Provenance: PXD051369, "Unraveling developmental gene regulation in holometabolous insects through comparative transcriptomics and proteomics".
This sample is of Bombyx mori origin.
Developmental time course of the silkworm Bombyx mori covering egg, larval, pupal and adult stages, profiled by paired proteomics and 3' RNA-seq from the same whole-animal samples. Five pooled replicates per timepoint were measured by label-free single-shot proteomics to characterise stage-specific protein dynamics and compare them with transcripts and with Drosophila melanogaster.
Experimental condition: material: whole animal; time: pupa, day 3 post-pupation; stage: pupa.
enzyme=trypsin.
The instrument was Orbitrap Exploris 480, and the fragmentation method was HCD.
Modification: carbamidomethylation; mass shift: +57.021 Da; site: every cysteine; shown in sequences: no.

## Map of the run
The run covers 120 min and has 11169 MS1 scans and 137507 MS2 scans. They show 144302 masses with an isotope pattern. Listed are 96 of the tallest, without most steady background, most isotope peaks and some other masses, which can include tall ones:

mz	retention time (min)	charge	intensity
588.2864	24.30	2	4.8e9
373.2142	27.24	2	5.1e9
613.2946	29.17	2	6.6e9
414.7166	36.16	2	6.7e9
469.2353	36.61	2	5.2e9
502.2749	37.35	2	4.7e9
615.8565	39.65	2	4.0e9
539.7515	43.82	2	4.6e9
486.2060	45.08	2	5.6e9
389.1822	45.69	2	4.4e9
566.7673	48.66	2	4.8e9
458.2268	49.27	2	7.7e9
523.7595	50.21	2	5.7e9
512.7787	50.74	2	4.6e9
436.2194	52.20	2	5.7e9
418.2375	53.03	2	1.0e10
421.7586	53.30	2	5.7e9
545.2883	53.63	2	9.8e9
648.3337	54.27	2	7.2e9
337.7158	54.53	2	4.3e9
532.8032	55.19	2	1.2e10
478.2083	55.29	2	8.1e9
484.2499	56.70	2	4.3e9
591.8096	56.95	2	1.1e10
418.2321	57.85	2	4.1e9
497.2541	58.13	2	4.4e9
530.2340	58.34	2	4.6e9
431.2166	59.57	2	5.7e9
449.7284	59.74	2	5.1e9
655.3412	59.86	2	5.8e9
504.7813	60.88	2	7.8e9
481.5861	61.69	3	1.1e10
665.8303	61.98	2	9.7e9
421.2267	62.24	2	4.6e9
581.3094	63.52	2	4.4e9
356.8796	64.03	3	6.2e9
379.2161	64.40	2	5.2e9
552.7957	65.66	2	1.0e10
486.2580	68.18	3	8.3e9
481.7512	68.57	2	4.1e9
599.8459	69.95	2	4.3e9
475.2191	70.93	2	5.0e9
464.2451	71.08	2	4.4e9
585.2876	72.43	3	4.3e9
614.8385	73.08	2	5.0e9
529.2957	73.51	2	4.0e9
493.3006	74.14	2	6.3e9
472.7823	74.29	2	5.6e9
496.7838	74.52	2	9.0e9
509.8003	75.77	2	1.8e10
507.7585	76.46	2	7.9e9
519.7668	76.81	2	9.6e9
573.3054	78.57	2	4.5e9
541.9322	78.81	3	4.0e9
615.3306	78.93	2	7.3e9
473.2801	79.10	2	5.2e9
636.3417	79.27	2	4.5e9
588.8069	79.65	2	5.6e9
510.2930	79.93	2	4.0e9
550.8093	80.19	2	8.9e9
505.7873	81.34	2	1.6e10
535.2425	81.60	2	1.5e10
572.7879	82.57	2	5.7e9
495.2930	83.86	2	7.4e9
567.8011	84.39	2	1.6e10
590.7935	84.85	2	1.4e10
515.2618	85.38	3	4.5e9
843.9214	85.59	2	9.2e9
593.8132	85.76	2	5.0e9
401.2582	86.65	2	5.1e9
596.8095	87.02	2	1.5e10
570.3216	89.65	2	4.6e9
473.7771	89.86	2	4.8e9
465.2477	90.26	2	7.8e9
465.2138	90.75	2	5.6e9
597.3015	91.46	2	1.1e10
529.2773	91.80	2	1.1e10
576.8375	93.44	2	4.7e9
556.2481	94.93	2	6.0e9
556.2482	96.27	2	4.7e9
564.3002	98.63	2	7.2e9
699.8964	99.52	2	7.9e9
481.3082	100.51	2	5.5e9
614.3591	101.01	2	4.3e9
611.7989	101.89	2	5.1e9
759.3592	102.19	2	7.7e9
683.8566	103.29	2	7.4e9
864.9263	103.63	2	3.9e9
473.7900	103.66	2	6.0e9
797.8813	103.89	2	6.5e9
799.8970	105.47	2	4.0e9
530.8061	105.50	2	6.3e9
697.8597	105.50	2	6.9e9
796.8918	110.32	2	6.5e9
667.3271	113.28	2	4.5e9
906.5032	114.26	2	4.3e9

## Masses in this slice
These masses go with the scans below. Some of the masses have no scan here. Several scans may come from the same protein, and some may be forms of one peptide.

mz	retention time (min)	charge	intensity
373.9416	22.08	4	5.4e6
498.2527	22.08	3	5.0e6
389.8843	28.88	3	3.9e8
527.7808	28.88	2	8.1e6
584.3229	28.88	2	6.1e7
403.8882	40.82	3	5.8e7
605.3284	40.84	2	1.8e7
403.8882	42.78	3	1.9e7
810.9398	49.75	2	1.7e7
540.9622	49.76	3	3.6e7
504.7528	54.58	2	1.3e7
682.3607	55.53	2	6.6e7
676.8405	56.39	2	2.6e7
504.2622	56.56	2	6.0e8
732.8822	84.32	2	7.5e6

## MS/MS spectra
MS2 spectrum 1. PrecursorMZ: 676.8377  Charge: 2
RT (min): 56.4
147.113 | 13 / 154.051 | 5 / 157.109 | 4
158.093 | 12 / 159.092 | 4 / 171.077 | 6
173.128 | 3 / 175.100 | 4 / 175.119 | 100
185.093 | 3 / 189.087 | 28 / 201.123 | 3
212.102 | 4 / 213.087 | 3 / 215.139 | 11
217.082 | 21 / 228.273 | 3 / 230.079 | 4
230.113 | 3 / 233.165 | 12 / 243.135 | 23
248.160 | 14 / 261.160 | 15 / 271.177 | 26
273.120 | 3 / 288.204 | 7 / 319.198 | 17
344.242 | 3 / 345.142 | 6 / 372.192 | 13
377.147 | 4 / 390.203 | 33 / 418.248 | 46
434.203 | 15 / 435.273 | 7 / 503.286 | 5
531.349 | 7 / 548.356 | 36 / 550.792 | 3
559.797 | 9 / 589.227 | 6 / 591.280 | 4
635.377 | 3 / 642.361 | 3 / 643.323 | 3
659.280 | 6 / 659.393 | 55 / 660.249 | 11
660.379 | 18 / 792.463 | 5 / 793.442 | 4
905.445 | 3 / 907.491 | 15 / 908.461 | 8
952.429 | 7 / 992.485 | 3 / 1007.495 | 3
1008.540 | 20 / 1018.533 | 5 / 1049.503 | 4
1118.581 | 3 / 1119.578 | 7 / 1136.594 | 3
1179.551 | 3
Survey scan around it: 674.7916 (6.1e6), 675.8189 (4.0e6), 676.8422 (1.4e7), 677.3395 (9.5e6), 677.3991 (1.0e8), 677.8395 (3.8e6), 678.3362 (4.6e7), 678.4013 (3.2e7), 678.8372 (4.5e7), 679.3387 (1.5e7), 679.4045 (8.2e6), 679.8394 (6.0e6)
Candidates, best first:
1. SEQTN[+0.9840]NFIVATK (good)
2. SEQTNN[+0.9840]FIVATK (speculative)
Annotation for the first candidate: 147.113 -> y1 +K; 248.160 -> y2 +T; 319.198 -> y3 +A; 531.349 -> y5 +IV; 792.463 -> y7 +NF; 907.491 -> y8 +N[+0.9840]; 1008.540 -> y9 +T; 1136.594 -> y10 +Q; 217.082 -> b2 +SE; 345.142 -> b3 +Q; 1118.581 -> y10-H2O; 1119.578 -> y10-NH3; 559.797 -> y10-H2O++; 189.087 -> a2; 377.147 -> int(N[+0.9840]NF)

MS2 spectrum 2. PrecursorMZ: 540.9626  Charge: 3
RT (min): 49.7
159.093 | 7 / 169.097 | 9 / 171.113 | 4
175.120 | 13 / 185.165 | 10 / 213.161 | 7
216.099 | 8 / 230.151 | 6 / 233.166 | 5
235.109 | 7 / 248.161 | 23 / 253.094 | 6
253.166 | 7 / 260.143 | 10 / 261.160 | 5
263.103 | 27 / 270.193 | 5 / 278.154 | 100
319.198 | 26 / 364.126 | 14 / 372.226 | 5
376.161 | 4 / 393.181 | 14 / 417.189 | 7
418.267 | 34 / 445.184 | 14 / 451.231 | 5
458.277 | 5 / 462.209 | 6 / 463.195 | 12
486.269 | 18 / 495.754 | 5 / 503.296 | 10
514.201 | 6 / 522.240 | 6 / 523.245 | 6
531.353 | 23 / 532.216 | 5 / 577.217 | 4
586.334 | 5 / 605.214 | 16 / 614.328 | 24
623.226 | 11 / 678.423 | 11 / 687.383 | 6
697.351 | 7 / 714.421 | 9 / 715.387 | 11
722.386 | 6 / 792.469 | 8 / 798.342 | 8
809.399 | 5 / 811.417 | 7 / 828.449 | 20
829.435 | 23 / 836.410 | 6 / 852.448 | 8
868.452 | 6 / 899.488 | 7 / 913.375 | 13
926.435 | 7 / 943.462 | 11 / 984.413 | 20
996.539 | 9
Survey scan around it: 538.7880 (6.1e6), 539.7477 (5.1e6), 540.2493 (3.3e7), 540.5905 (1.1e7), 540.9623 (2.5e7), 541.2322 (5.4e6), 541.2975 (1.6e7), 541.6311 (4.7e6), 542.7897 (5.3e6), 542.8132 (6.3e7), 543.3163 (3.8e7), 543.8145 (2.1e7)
Compared with scan 1, this peptide measures about 268.21 Da heavier. Shared peaks include that scan's y2, y3, y5 and y7.
Candidates, best first:
1. IRSEQTNNFIVATK (firm)
Annotation: 248.161 -> y2 +TK; 319.198 -> y3 +A; 418.267 -> y4 +V; 531.353 -> y5 +I; 678.423 -> y6 +F; 792.469 -> y7 +N; 270.193 -> b2 +IR; 486.269 -> b4 +SE; 614.328 -> b5 +Q; 943.462 -> b8 +TNN; 230.151 -> y2-H2O; 253.166 -> b2-NH3; 811.417 -> b7-H2O; 926.435 -> b8-NH3; 458.277 -> a4; 586.334 -> a5; 376.161 -> int(NNF)

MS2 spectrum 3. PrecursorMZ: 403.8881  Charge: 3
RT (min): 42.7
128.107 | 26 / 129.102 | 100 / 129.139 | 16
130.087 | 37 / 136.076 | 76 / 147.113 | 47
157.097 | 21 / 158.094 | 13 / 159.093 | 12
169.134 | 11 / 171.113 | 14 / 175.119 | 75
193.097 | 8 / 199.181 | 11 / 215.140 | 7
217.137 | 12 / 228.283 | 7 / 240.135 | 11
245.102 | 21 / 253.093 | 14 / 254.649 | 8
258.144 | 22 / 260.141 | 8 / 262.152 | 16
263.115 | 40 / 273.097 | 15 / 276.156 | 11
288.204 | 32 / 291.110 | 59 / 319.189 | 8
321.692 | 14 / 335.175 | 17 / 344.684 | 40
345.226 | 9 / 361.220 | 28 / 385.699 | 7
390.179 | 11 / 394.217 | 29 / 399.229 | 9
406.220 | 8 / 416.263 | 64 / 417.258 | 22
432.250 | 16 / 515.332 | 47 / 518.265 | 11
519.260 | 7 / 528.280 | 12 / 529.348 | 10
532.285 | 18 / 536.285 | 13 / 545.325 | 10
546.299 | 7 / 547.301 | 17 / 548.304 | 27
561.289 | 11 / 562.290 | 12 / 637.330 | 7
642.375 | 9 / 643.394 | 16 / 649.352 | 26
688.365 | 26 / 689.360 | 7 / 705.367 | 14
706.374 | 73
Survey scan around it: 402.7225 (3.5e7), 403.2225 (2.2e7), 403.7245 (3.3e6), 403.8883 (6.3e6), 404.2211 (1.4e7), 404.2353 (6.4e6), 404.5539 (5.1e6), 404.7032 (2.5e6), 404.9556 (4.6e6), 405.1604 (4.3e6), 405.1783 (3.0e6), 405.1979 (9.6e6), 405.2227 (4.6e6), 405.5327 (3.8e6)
Candidates, best first:
1. [+42.0106]-LKDHLEGVEK (fair)
Annotation: 147.113 -> y1 +K; 276.156 -> y2 +E; 432.250 -> y4 +GV; 561.289 -> y5 +E; 406.220 -> y7++ +HL; 399.229 -> b3 +[+42.0106]-LKD; 536.285 -> b4 +H; 129.102 -> y1-H2O; 130.087 -> y1-NH3; 258.144 -> y2-H2O; 519.260 -> b4-NH3; 128.107 -> a1

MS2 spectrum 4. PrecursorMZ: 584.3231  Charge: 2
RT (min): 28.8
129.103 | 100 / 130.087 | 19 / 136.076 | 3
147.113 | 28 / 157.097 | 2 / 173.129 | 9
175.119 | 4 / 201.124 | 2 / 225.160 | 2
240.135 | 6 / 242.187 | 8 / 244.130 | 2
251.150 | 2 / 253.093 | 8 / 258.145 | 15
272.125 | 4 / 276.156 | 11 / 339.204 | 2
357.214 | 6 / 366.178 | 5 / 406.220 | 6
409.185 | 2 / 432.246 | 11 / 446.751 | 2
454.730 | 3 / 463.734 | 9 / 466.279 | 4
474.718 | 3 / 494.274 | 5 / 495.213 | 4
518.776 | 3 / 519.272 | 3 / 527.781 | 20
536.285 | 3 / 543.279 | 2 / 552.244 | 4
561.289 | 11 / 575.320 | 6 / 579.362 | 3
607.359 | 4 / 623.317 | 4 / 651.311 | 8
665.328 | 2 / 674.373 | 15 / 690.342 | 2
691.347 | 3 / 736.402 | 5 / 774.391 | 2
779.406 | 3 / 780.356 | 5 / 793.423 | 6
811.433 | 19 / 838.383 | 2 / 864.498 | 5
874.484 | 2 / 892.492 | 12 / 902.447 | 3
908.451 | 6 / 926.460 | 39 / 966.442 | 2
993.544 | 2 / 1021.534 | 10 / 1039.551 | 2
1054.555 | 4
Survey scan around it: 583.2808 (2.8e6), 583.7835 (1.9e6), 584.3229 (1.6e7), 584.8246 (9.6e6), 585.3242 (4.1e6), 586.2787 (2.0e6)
Candidates, best first:
1. LKDHLEGVEK (firm)
Annotation: 147.113 -> y1 +K; 276.156 -> y2 +E; 432.246 -> y4 +GV; 561.289 -> y5 +E; 674.373 -> y6 +L; 811.433 -> y7 +H; 406.220 -> y7++; 926.460 -> y8 +D; 463.734 -> y8++; 1054.555 -> y9 +K; 527.781 -> y9++; 242.187 -> b2 +LK; 357.214 -> b3 +D; 494.274 -> b4 +H; 607.359 -> b5 +L; 736.402 -> b6 +E; 793.423 -> b7 +G; 892.492 -> b8 +V; 446.751 -> b8++; 1021.534 -> b9 +E; 129.103 -> y1-H2O; 130.087 -> y1-NH3; 258.145 -> y2-H2O; 543.279 -> y5-H2O; 908.451 -> y8-H2O; 454.730 -> y8-H2O++; 518.776 -> y9-H2O++; 519.272 -> y9-NH3++; 225.160 -> b2-NH3; 339.204 -> b3-H2O; 874.484 -> b8-H2O; 466.279 -> a4; 579.362 -> a5; 864.498 -> a8; 993.544 -> a9; 575.320 -> p-H2O++; 157.097 -> int(GV); 244.130 -> int(KD); 251.150 -> int(HL); 253.093 -> int(DH); 366.178 -> int(DHL)

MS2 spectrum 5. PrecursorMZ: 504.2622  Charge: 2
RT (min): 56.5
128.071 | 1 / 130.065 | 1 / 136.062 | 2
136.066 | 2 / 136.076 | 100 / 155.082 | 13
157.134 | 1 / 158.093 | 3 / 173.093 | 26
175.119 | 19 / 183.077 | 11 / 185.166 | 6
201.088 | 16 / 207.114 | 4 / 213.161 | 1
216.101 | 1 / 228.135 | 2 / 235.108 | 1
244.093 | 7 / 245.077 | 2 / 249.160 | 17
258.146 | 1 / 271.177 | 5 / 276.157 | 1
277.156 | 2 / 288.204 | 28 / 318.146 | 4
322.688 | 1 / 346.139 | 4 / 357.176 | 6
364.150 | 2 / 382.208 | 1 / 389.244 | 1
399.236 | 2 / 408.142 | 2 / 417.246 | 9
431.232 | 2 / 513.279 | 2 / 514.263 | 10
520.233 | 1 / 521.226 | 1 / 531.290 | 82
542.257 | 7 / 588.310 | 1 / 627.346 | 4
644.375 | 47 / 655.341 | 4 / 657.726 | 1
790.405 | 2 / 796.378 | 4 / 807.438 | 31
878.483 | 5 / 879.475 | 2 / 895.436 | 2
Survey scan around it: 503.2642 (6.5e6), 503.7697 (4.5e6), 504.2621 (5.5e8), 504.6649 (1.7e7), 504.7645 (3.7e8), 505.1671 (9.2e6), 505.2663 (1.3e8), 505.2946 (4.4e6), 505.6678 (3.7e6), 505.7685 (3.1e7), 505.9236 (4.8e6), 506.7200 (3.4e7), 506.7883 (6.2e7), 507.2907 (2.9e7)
Candidates, best first:
1. EAYINELR (firm)
Annotation: 175.119 -> y1 +R; 288.204 -> y2 +L; 417.246 -> y3 +E; 531.290 -> y4 +N; 644.375 -> y5 +I; 322.688 -> y5++; 807.438 -> y6 +Y; 878.483 -> y7 +A; 201.088 -> b2 +EA; 364.150 -> b3 +Y; 158.093 -> y1-NH3; 271.177 -> y2-NH3; 399.236 -> y3-H2O; 513.279 -> y4-H2O; 514.263 -> y4-NH3; 627.346 -> y5-NH3; 790.405 -> y6-NH3; 431.232 -> y7-NH3++; 183.077 -> b2-H2O; 346.139 -> b3-H2O; 173.093 -> a2; 207.114 -> int(AY-CO); 228.135 -> int(IN); 235.108 -> int(AY); 244.093 -> int(NE); 249.160 -> int(YI-CO); 277.156 -> int(YI); 357.176 -> int(INE); 136.076 -> Y immonium

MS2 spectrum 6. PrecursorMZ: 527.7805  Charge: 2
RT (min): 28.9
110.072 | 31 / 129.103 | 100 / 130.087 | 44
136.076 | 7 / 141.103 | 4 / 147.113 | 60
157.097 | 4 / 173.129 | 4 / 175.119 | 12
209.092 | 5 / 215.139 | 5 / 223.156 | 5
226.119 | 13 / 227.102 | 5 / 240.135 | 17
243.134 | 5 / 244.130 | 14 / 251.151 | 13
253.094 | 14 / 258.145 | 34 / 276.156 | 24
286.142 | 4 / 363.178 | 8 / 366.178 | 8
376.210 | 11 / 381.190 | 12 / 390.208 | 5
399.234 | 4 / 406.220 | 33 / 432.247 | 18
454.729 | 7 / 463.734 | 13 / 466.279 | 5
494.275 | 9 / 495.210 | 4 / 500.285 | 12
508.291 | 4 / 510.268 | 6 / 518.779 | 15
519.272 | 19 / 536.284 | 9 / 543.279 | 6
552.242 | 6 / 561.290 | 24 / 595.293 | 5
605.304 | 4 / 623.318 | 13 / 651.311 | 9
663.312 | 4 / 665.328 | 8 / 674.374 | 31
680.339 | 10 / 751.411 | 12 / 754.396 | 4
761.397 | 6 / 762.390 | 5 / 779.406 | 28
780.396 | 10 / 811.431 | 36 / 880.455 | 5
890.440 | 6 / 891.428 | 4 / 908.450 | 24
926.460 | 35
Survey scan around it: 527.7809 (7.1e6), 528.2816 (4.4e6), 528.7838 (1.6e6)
Relative to scan 4, this peptide measures about 113.09 Da lighter. The two peak together, so the shorter may have broken off the longer in the ion source. Recurring here: scan 4's y2, y4, y5, y6, y7, y7++, y8 and y8++. Moved by the same mass: scan 4's b3 to 244.130 (b2 here), b4 to 381.190 (b3 here), b5 to 494.275 (b4 here), b6 to 623.318 (b5 here), b7 to 680.339 (b6 here).
Candidates, best first:
1. KDHLEGVEK (firm)
Annotation: 147.113 -> y1 +K; 276.156 -> y2 +E; 432.247 -> y4 +GV; 561.290 -> y5 +E; 674.374 -> y6 +L; 811.431 -> y7 +H; 406.220 -> y7++; 926.460 -> y8 +D; 463.734 -> y8++; 244.130 -> b2 +KD; 381.190 -> b3 +H; 494.275 -> b4 +L; 623.318 -> b5 +E; 680.339 -> b6 +G; 779.406 -> b7 +V; 390.208 -> b7++; 908.450 -> b8 +E; 454.729 -> b8++; 129.103 -> y1-H2O; 130.087 -> y1-NH3; 258.145 -> y2-H2O; 543.279 -> y5-H2O; 226.119 -> b2-H2O; 227.102 -> b2-NH3; 363.178 -> b3-H2O; 605.304 -> b5-H2O; 663.312 -> b6-NH3; 761.397 -> b7-H2O; 890.440 -> b8-H2O; 891.428 -> b8-NH3; 466.279 -> a4; 751.411 -> a7; 880.455 -> a8; 518.779 -> p-H2O++; 519.272 -> p-NH3++; 157.097 -> int(GV); 215.139 -> int(LE-CO); 223.156 -> int(HL-CO); 243.134 -> int(LE); 251.151 -> int(HL); 253.094 -> int(DH); 286.142 -> int(EGV); 366.178 -> int(DHL); 110.072 -> H immonium

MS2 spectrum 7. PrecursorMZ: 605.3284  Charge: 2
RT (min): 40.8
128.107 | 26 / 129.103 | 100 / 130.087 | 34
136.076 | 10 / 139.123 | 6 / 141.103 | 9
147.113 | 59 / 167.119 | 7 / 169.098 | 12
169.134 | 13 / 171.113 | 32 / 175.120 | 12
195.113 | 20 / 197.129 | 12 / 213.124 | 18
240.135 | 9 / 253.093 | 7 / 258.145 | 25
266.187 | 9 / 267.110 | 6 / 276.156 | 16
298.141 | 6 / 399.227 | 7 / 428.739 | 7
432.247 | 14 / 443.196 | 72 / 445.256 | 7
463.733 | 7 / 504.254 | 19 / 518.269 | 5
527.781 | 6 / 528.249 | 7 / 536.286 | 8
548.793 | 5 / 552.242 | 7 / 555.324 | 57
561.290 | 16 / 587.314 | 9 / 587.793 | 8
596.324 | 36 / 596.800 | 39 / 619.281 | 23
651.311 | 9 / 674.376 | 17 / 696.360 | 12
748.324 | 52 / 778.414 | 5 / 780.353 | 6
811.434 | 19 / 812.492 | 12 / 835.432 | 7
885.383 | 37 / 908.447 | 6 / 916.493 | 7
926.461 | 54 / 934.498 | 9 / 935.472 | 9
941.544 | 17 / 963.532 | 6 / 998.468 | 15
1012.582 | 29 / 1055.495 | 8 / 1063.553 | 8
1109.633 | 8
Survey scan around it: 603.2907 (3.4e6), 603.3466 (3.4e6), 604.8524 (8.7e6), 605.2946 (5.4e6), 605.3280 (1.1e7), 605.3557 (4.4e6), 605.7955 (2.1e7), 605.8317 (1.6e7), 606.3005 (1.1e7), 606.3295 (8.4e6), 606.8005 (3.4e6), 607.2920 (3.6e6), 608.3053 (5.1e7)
Against scan 4, this peptide measures about 42.01 Da heavier. Recurring here: that scan's y2, y4, y5, y6, y7, y8, y8++ and y9++. Shifted by that mass: scan 4's b3 to 399.227, b4 to 536.286, b6 to 778.414, b7 to 835.432, b8 to 934.498.
Candidates, best first:
1. [+42.0106]-LKDHLEGVEK (fair)
Annotation: 147.113 -> y1 +K; 276.156 -> y2 +E; 432.247 -> y4 +GV; 561.290 -> y5 +E; 674.376 -> y6 +L; 811.434 -> y7 +H; 926.461 -> y8 +D; 463.733 -> y8++; 527.781 -> y9++ +K; 399.227 -> b3 +[+42.0106]-LKD; 536.286 -> b4 +H; 778.414 -> b6 +LE; 835.432 -> b7 +G; 934.498 -> b8 +V; 1063.553 -> b9 +E; 129.103 -> y1-H2O; 130.087 -> y1-NH3; 258.145 -> y2-H2O; 908.447 -> y8-H2O; 266.187 -> b2-H2O; 518.269 -> b4-H2O; 916.493 -> b8-H2O; 128.107 -> a1; 596.324 -> p-H2O++

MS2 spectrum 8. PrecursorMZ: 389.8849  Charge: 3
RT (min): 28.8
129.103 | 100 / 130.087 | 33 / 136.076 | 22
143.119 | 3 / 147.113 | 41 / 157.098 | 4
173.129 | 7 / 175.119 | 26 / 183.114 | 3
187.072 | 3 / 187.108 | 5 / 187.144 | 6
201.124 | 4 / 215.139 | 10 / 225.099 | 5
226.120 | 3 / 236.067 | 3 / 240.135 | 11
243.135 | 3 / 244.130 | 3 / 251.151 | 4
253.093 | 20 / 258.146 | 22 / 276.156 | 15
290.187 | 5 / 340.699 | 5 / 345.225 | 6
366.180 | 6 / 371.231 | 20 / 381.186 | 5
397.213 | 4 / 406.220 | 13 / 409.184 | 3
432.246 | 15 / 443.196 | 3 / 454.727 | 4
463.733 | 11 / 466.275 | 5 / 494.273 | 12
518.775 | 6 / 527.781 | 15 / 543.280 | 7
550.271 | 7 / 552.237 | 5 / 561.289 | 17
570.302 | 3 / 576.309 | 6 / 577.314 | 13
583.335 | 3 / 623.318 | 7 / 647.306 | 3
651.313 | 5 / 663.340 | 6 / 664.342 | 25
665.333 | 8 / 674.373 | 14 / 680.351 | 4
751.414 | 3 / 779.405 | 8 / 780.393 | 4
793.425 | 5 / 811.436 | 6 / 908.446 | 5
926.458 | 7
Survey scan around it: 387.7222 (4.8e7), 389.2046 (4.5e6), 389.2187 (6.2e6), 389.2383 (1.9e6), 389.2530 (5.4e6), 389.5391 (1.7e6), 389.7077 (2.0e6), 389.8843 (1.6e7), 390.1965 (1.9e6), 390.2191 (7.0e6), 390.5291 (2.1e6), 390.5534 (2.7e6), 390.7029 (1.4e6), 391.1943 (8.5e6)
The same neutral mass as scan 4, in a different charge state and at about the same time. Recurring here: scan 4's y4, y5, y6, y7, y7++, y8, y8++ and y9++.
Candidates, best first:
1. LKDHLEGVEK (firm)
Annotation: 147.113 -> y1 +K; 276.156 -> y2 +E; 432.246 -> y4 +GV; 561.289 -> y5 +E; 674.373 -> y6 +L; 811.436 -> y7 +H; 406.220 -> y7++; 926.458 -> y8 +D; 463.733 -> y8++; 527.781 -> y9++ +K; 494.273 -> b4; 793.425 -> b7 +LEG; 397.213 -> b7++; 129.103 -> y1-H2O; 130.087 -> y1-NH3; 258.146 -> y2-H2O; 543.280 -> y5-H2O; 908.446 -> y8-H2O; 454.727 -> y8-H2O++; 518.775 -> y9-H2O++; 466.275 -> a4; 366.180 -> int(DHL); 381.186 -> int(KDH)

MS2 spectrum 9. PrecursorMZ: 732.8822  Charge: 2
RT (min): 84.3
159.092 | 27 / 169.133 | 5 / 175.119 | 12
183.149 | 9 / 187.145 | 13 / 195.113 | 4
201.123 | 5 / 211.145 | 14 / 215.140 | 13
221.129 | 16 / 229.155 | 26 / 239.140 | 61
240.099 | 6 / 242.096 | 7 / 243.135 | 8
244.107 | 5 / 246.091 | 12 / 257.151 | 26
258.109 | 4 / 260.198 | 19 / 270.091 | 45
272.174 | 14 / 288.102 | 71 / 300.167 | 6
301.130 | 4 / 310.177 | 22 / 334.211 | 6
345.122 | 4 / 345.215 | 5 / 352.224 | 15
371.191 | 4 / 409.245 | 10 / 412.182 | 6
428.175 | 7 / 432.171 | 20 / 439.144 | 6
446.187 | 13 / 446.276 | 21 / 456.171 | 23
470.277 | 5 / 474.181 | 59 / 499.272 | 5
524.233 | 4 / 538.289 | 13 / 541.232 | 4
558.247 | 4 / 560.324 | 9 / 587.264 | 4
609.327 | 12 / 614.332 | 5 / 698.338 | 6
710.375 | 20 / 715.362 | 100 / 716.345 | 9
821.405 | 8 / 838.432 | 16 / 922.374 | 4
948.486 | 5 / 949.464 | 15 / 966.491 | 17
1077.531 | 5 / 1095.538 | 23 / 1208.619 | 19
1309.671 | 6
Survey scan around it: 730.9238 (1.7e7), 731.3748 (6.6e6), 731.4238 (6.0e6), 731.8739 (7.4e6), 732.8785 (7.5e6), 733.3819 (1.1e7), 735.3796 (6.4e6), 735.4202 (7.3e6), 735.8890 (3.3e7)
Candidates, best first:
1. [+42.0106]-LTLEQQTAEVYK (good)
Annotation: 310.177 -> y2 +YK; 409.245 -> y3 +V; 538.289 -> y4 +E; 609.327 -> y5 +A; 710.375 -> y6 +T; 838.432 -> y7 +Q; 966.491 -> y8 +Q; 1095.538 -> y9 +E; 1208.619 -> y10 +L; 1309.671 -> y11 +T; 257.151 -> b2 +[+42.0106]-LT; 499.272 -> b4 +LE; 821.405 -> y7-NH3; 948.486 -> y8-H2O; 949.464 -> y8-NH3; 1077.531 -> y9-H2O; 239.140 -> b2-H2O; 352.224 -> b3-H2O; 229.155 -> a2; 371.191 -> int(LEQ)

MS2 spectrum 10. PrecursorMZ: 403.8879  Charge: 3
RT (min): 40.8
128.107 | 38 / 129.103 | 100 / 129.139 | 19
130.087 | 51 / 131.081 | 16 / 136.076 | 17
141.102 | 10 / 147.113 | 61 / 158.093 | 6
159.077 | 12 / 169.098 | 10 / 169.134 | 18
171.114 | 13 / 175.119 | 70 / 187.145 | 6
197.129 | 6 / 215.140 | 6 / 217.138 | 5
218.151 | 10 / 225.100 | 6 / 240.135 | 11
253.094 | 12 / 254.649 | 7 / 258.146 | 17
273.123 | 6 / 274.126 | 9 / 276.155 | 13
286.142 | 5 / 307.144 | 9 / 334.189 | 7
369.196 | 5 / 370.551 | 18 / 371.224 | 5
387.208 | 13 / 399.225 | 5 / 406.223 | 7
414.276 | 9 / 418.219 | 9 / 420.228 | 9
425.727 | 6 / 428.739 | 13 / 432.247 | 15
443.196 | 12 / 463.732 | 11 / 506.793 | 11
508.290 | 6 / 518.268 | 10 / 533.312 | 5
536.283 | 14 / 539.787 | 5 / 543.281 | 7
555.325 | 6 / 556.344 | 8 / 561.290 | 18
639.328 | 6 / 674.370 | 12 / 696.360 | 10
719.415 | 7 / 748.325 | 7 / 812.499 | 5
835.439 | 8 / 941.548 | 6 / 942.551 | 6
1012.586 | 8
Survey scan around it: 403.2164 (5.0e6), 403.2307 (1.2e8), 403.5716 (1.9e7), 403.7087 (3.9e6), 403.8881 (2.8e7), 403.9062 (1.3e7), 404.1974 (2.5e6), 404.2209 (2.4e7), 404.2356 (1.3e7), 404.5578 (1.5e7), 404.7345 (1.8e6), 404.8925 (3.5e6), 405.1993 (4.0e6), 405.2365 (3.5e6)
Compared with scan 8, the neutral mass is about 42.01 Da heavier. Recurring here: that scan's y1, y2, y4, y5, y6, y7++ and y8++. Shifted by that mass, divided by the ion's charge: scan 8's b4 to 536.283, b7 to 835.439, b7++ to 418.219.
Candidates, best first:
1. [+42.0106]-LKDHLEGVEK (good)
Annotation: 147.113 -> y1 +K; 276.155 -> y2 +E; 432.247 -> y4 +GV; 561.290 -> y5 +E; 674.370 -> y6 +L; 406.223 -> y7++ +H; 463.732 -> y8++ +D; 399.225 -> b3 +[+42.0106]-LKD; 536.283 -> b4 +H; 835.439 -> b7 +LEG; 418.219 -> b7++; 129.103 -> y1-H2O; 130.087 -> y1-NH3; 258.146 -> y2-H2O; 543.281 -> y5-H2O; 518.268 -> b4-H2O; 128.107 -> a1; 371.224 -> a3; 508.290 -> a4; 286.142 -> int(EGV)

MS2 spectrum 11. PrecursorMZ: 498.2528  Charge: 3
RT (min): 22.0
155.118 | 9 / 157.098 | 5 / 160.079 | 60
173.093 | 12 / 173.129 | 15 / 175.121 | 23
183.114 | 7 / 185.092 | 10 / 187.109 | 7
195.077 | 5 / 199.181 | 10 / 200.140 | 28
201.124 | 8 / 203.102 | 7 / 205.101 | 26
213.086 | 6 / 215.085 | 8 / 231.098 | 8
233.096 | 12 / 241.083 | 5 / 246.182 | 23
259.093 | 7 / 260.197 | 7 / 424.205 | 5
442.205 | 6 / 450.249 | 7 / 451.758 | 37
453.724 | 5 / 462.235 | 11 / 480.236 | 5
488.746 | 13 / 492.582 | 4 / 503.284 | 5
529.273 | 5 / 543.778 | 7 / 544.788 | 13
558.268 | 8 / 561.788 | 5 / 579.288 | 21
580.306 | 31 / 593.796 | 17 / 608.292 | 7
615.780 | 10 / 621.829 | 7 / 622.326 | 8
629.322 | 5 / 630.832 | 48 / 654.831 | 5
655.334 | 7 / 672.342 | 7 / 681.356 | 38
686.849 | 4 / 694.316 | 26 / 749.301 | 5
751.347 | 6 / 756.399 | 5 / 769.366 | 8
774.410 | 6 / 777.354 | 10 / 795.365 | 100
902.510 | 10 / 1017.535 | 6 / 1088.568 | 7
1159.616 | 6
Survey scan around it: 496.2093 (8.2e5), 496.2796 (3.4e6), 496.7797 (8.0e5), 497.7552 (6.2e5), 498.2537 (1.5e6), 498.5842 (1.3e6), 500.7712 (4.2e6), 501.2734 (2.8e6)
Candidates, best first:
1. MTTAADKRDENLK (firm)
Annotation: 260.197 -> y2 +LK; 503.284 -> y4 +EN; 774.410 -> y6 +RD; 902.510 -> y7 +K; 451.758 -> y7++; 1017.535 -> y8 +D; 1088.568 -> y9 +A; 544.788 -> y9++; 1159.616 -> y10 +A; 580.306 -> y10++; 630.832 -> y11++ +T; 681.356 -> y12++ +T; 233.096 -> b2 +MT; 756.399 -> y6-H2O; 621.829 -> y11-H2O++; 622.326 -> y11-NH3++; 672.342 -> y12-H2O++; 215.085 -> b2-H2O; 205.101 -> a2; 492.582 -> p-NH3+++; 529.273 -> int(KRDE)

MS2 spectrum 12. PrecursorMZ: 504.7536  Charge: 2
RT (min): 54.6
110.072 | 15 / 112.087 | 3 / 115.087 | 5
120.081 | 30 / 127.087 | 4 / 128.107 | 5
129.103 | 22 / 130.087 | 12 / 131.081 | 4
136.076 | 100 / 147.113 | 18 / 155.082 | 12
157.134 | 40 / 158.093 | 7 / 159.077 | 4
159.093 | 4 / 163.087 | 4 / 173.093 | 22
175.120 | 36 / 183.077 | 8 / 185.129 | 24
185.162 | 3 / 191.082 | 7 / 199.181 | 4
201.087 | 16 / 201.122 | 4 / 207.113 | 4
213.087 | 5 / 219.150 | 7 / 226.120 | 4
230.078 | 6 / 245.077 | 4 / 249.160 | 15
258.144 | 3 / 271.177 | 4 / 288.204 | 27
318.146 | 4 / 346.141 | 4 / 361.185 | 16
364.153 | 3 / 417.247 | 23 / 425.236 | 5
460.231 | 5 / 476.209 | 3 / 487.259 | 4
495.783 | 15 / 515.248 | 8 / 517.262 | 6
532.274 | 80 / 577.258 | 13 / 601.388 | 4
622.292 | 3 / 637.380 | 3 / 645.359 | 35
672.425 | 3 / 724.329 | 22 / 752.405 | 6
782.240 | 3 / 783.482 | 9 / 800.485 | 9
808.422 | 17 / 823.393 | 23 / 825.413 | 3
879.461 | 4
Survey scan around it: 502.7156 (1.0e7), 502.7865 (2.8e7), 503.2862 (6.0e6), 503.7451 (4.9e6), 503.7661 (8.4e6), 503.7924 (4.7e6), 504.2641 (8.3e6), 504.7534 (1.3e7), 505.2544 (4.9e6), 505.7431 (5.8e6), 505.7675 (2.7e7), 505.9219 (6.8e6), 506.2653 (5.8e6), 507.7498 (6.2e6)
Against scan 5, the neutral mass is about 0.98 Da heavier. The peaks in common include scan 5's b2, b3, y1, y2 and y3. Moved by the same mass: scan 5's y4 to 532.274, y5 to 645.359, y6 to 808.422, y7 to 879.461.
Candidates, best first:
1. EAYIN[+0.9840]ELR (firm)
Annotation: 175.120 -> y1 +R; 288.204 -> y2 +L; 417.247 -> y3 +E; 532.274 -> y4 +N[+0.9840]; 645.359 -> y5 +I; 808.422 -> y6 +Y; 879.461 -> y7 +A; 201.087 -> b2 +EA; 364.153 -> b3 +Y; 158.093 -> y1-NH3; 271.177 -> y2-NH3; 515.248 -> y4-NH3; 183.077 -> b2-H2O; 346.141 -> b3-H2O; 173.093 -> a2; 245.077 -> int(N[+0.9840]E); 112.087 -> R-NH3 immonium; 136.076 -> Y immonium

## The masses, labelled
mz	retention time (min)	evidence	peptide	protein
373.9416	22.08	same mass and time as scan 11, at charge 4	MTTAADKRDENLK	Stathmin (A0A8R2C7C4)
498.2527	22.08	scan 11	MTTAADKRDENLK	Stathmin (A0A8R2C7C4)
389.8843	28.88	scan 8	LKDHLEGVEK	Stathmin (A0A8R2C7C4)
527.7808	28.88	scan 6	KDHLEGVEK	Stathmin (A0A8R2C7C4)
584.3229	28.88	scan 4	LKDHLEGVEK	Stathmin (A0A8R2C7C4)
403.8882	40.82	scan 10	[+42.0106]-LKDHLEGVEK	Stathmin (A0A8R2C7C4)
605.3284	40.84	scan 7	[+42.0106]-LKDHLEGVEK (uncertain)	Stathmin (A0A8R2C7C4), if the peptide is right
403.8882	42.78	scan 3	[+42.0106]-LKDHLEGVEK (uncertain)	Stathmin (A0A8R2C7C4), if the peptide is right
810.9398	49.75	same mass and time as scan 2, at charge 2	IRSEQTNNFIVATK	Stathmin (A0A8R2C7C4)
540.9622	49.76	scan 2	IRSEQTNNFIVATK	Stathmin (A0A8R2C7C4)
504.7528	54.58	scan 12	EAYIN[+0.9840]ELR	Stathmin (A0A8R2C7C4)
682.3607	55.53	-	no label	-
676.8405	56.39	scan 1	SEQTN[+0.9840]NFIVATK (site uncertain)	Stathmin (A0A8R2C7C4)
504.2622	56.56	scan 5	EAYINELR	Stathmin (A0A8R2C7C4)
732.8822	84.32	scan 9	[+42.0106]-LTLEQQTAEVYK	Stathmin (A0A8R2C7C4)

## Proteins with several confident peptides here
- Scans 1, 2, 4, 5, 6, 8, 9, 10, 11 and 12: 7 peptides of Stathmin (692907, A0A8R2C7C4). These scans cover residues 129-142, 157-164, 167-176, 179-190 and 196-208 of its 335 residues. Scans 3 and 7 may belong here too.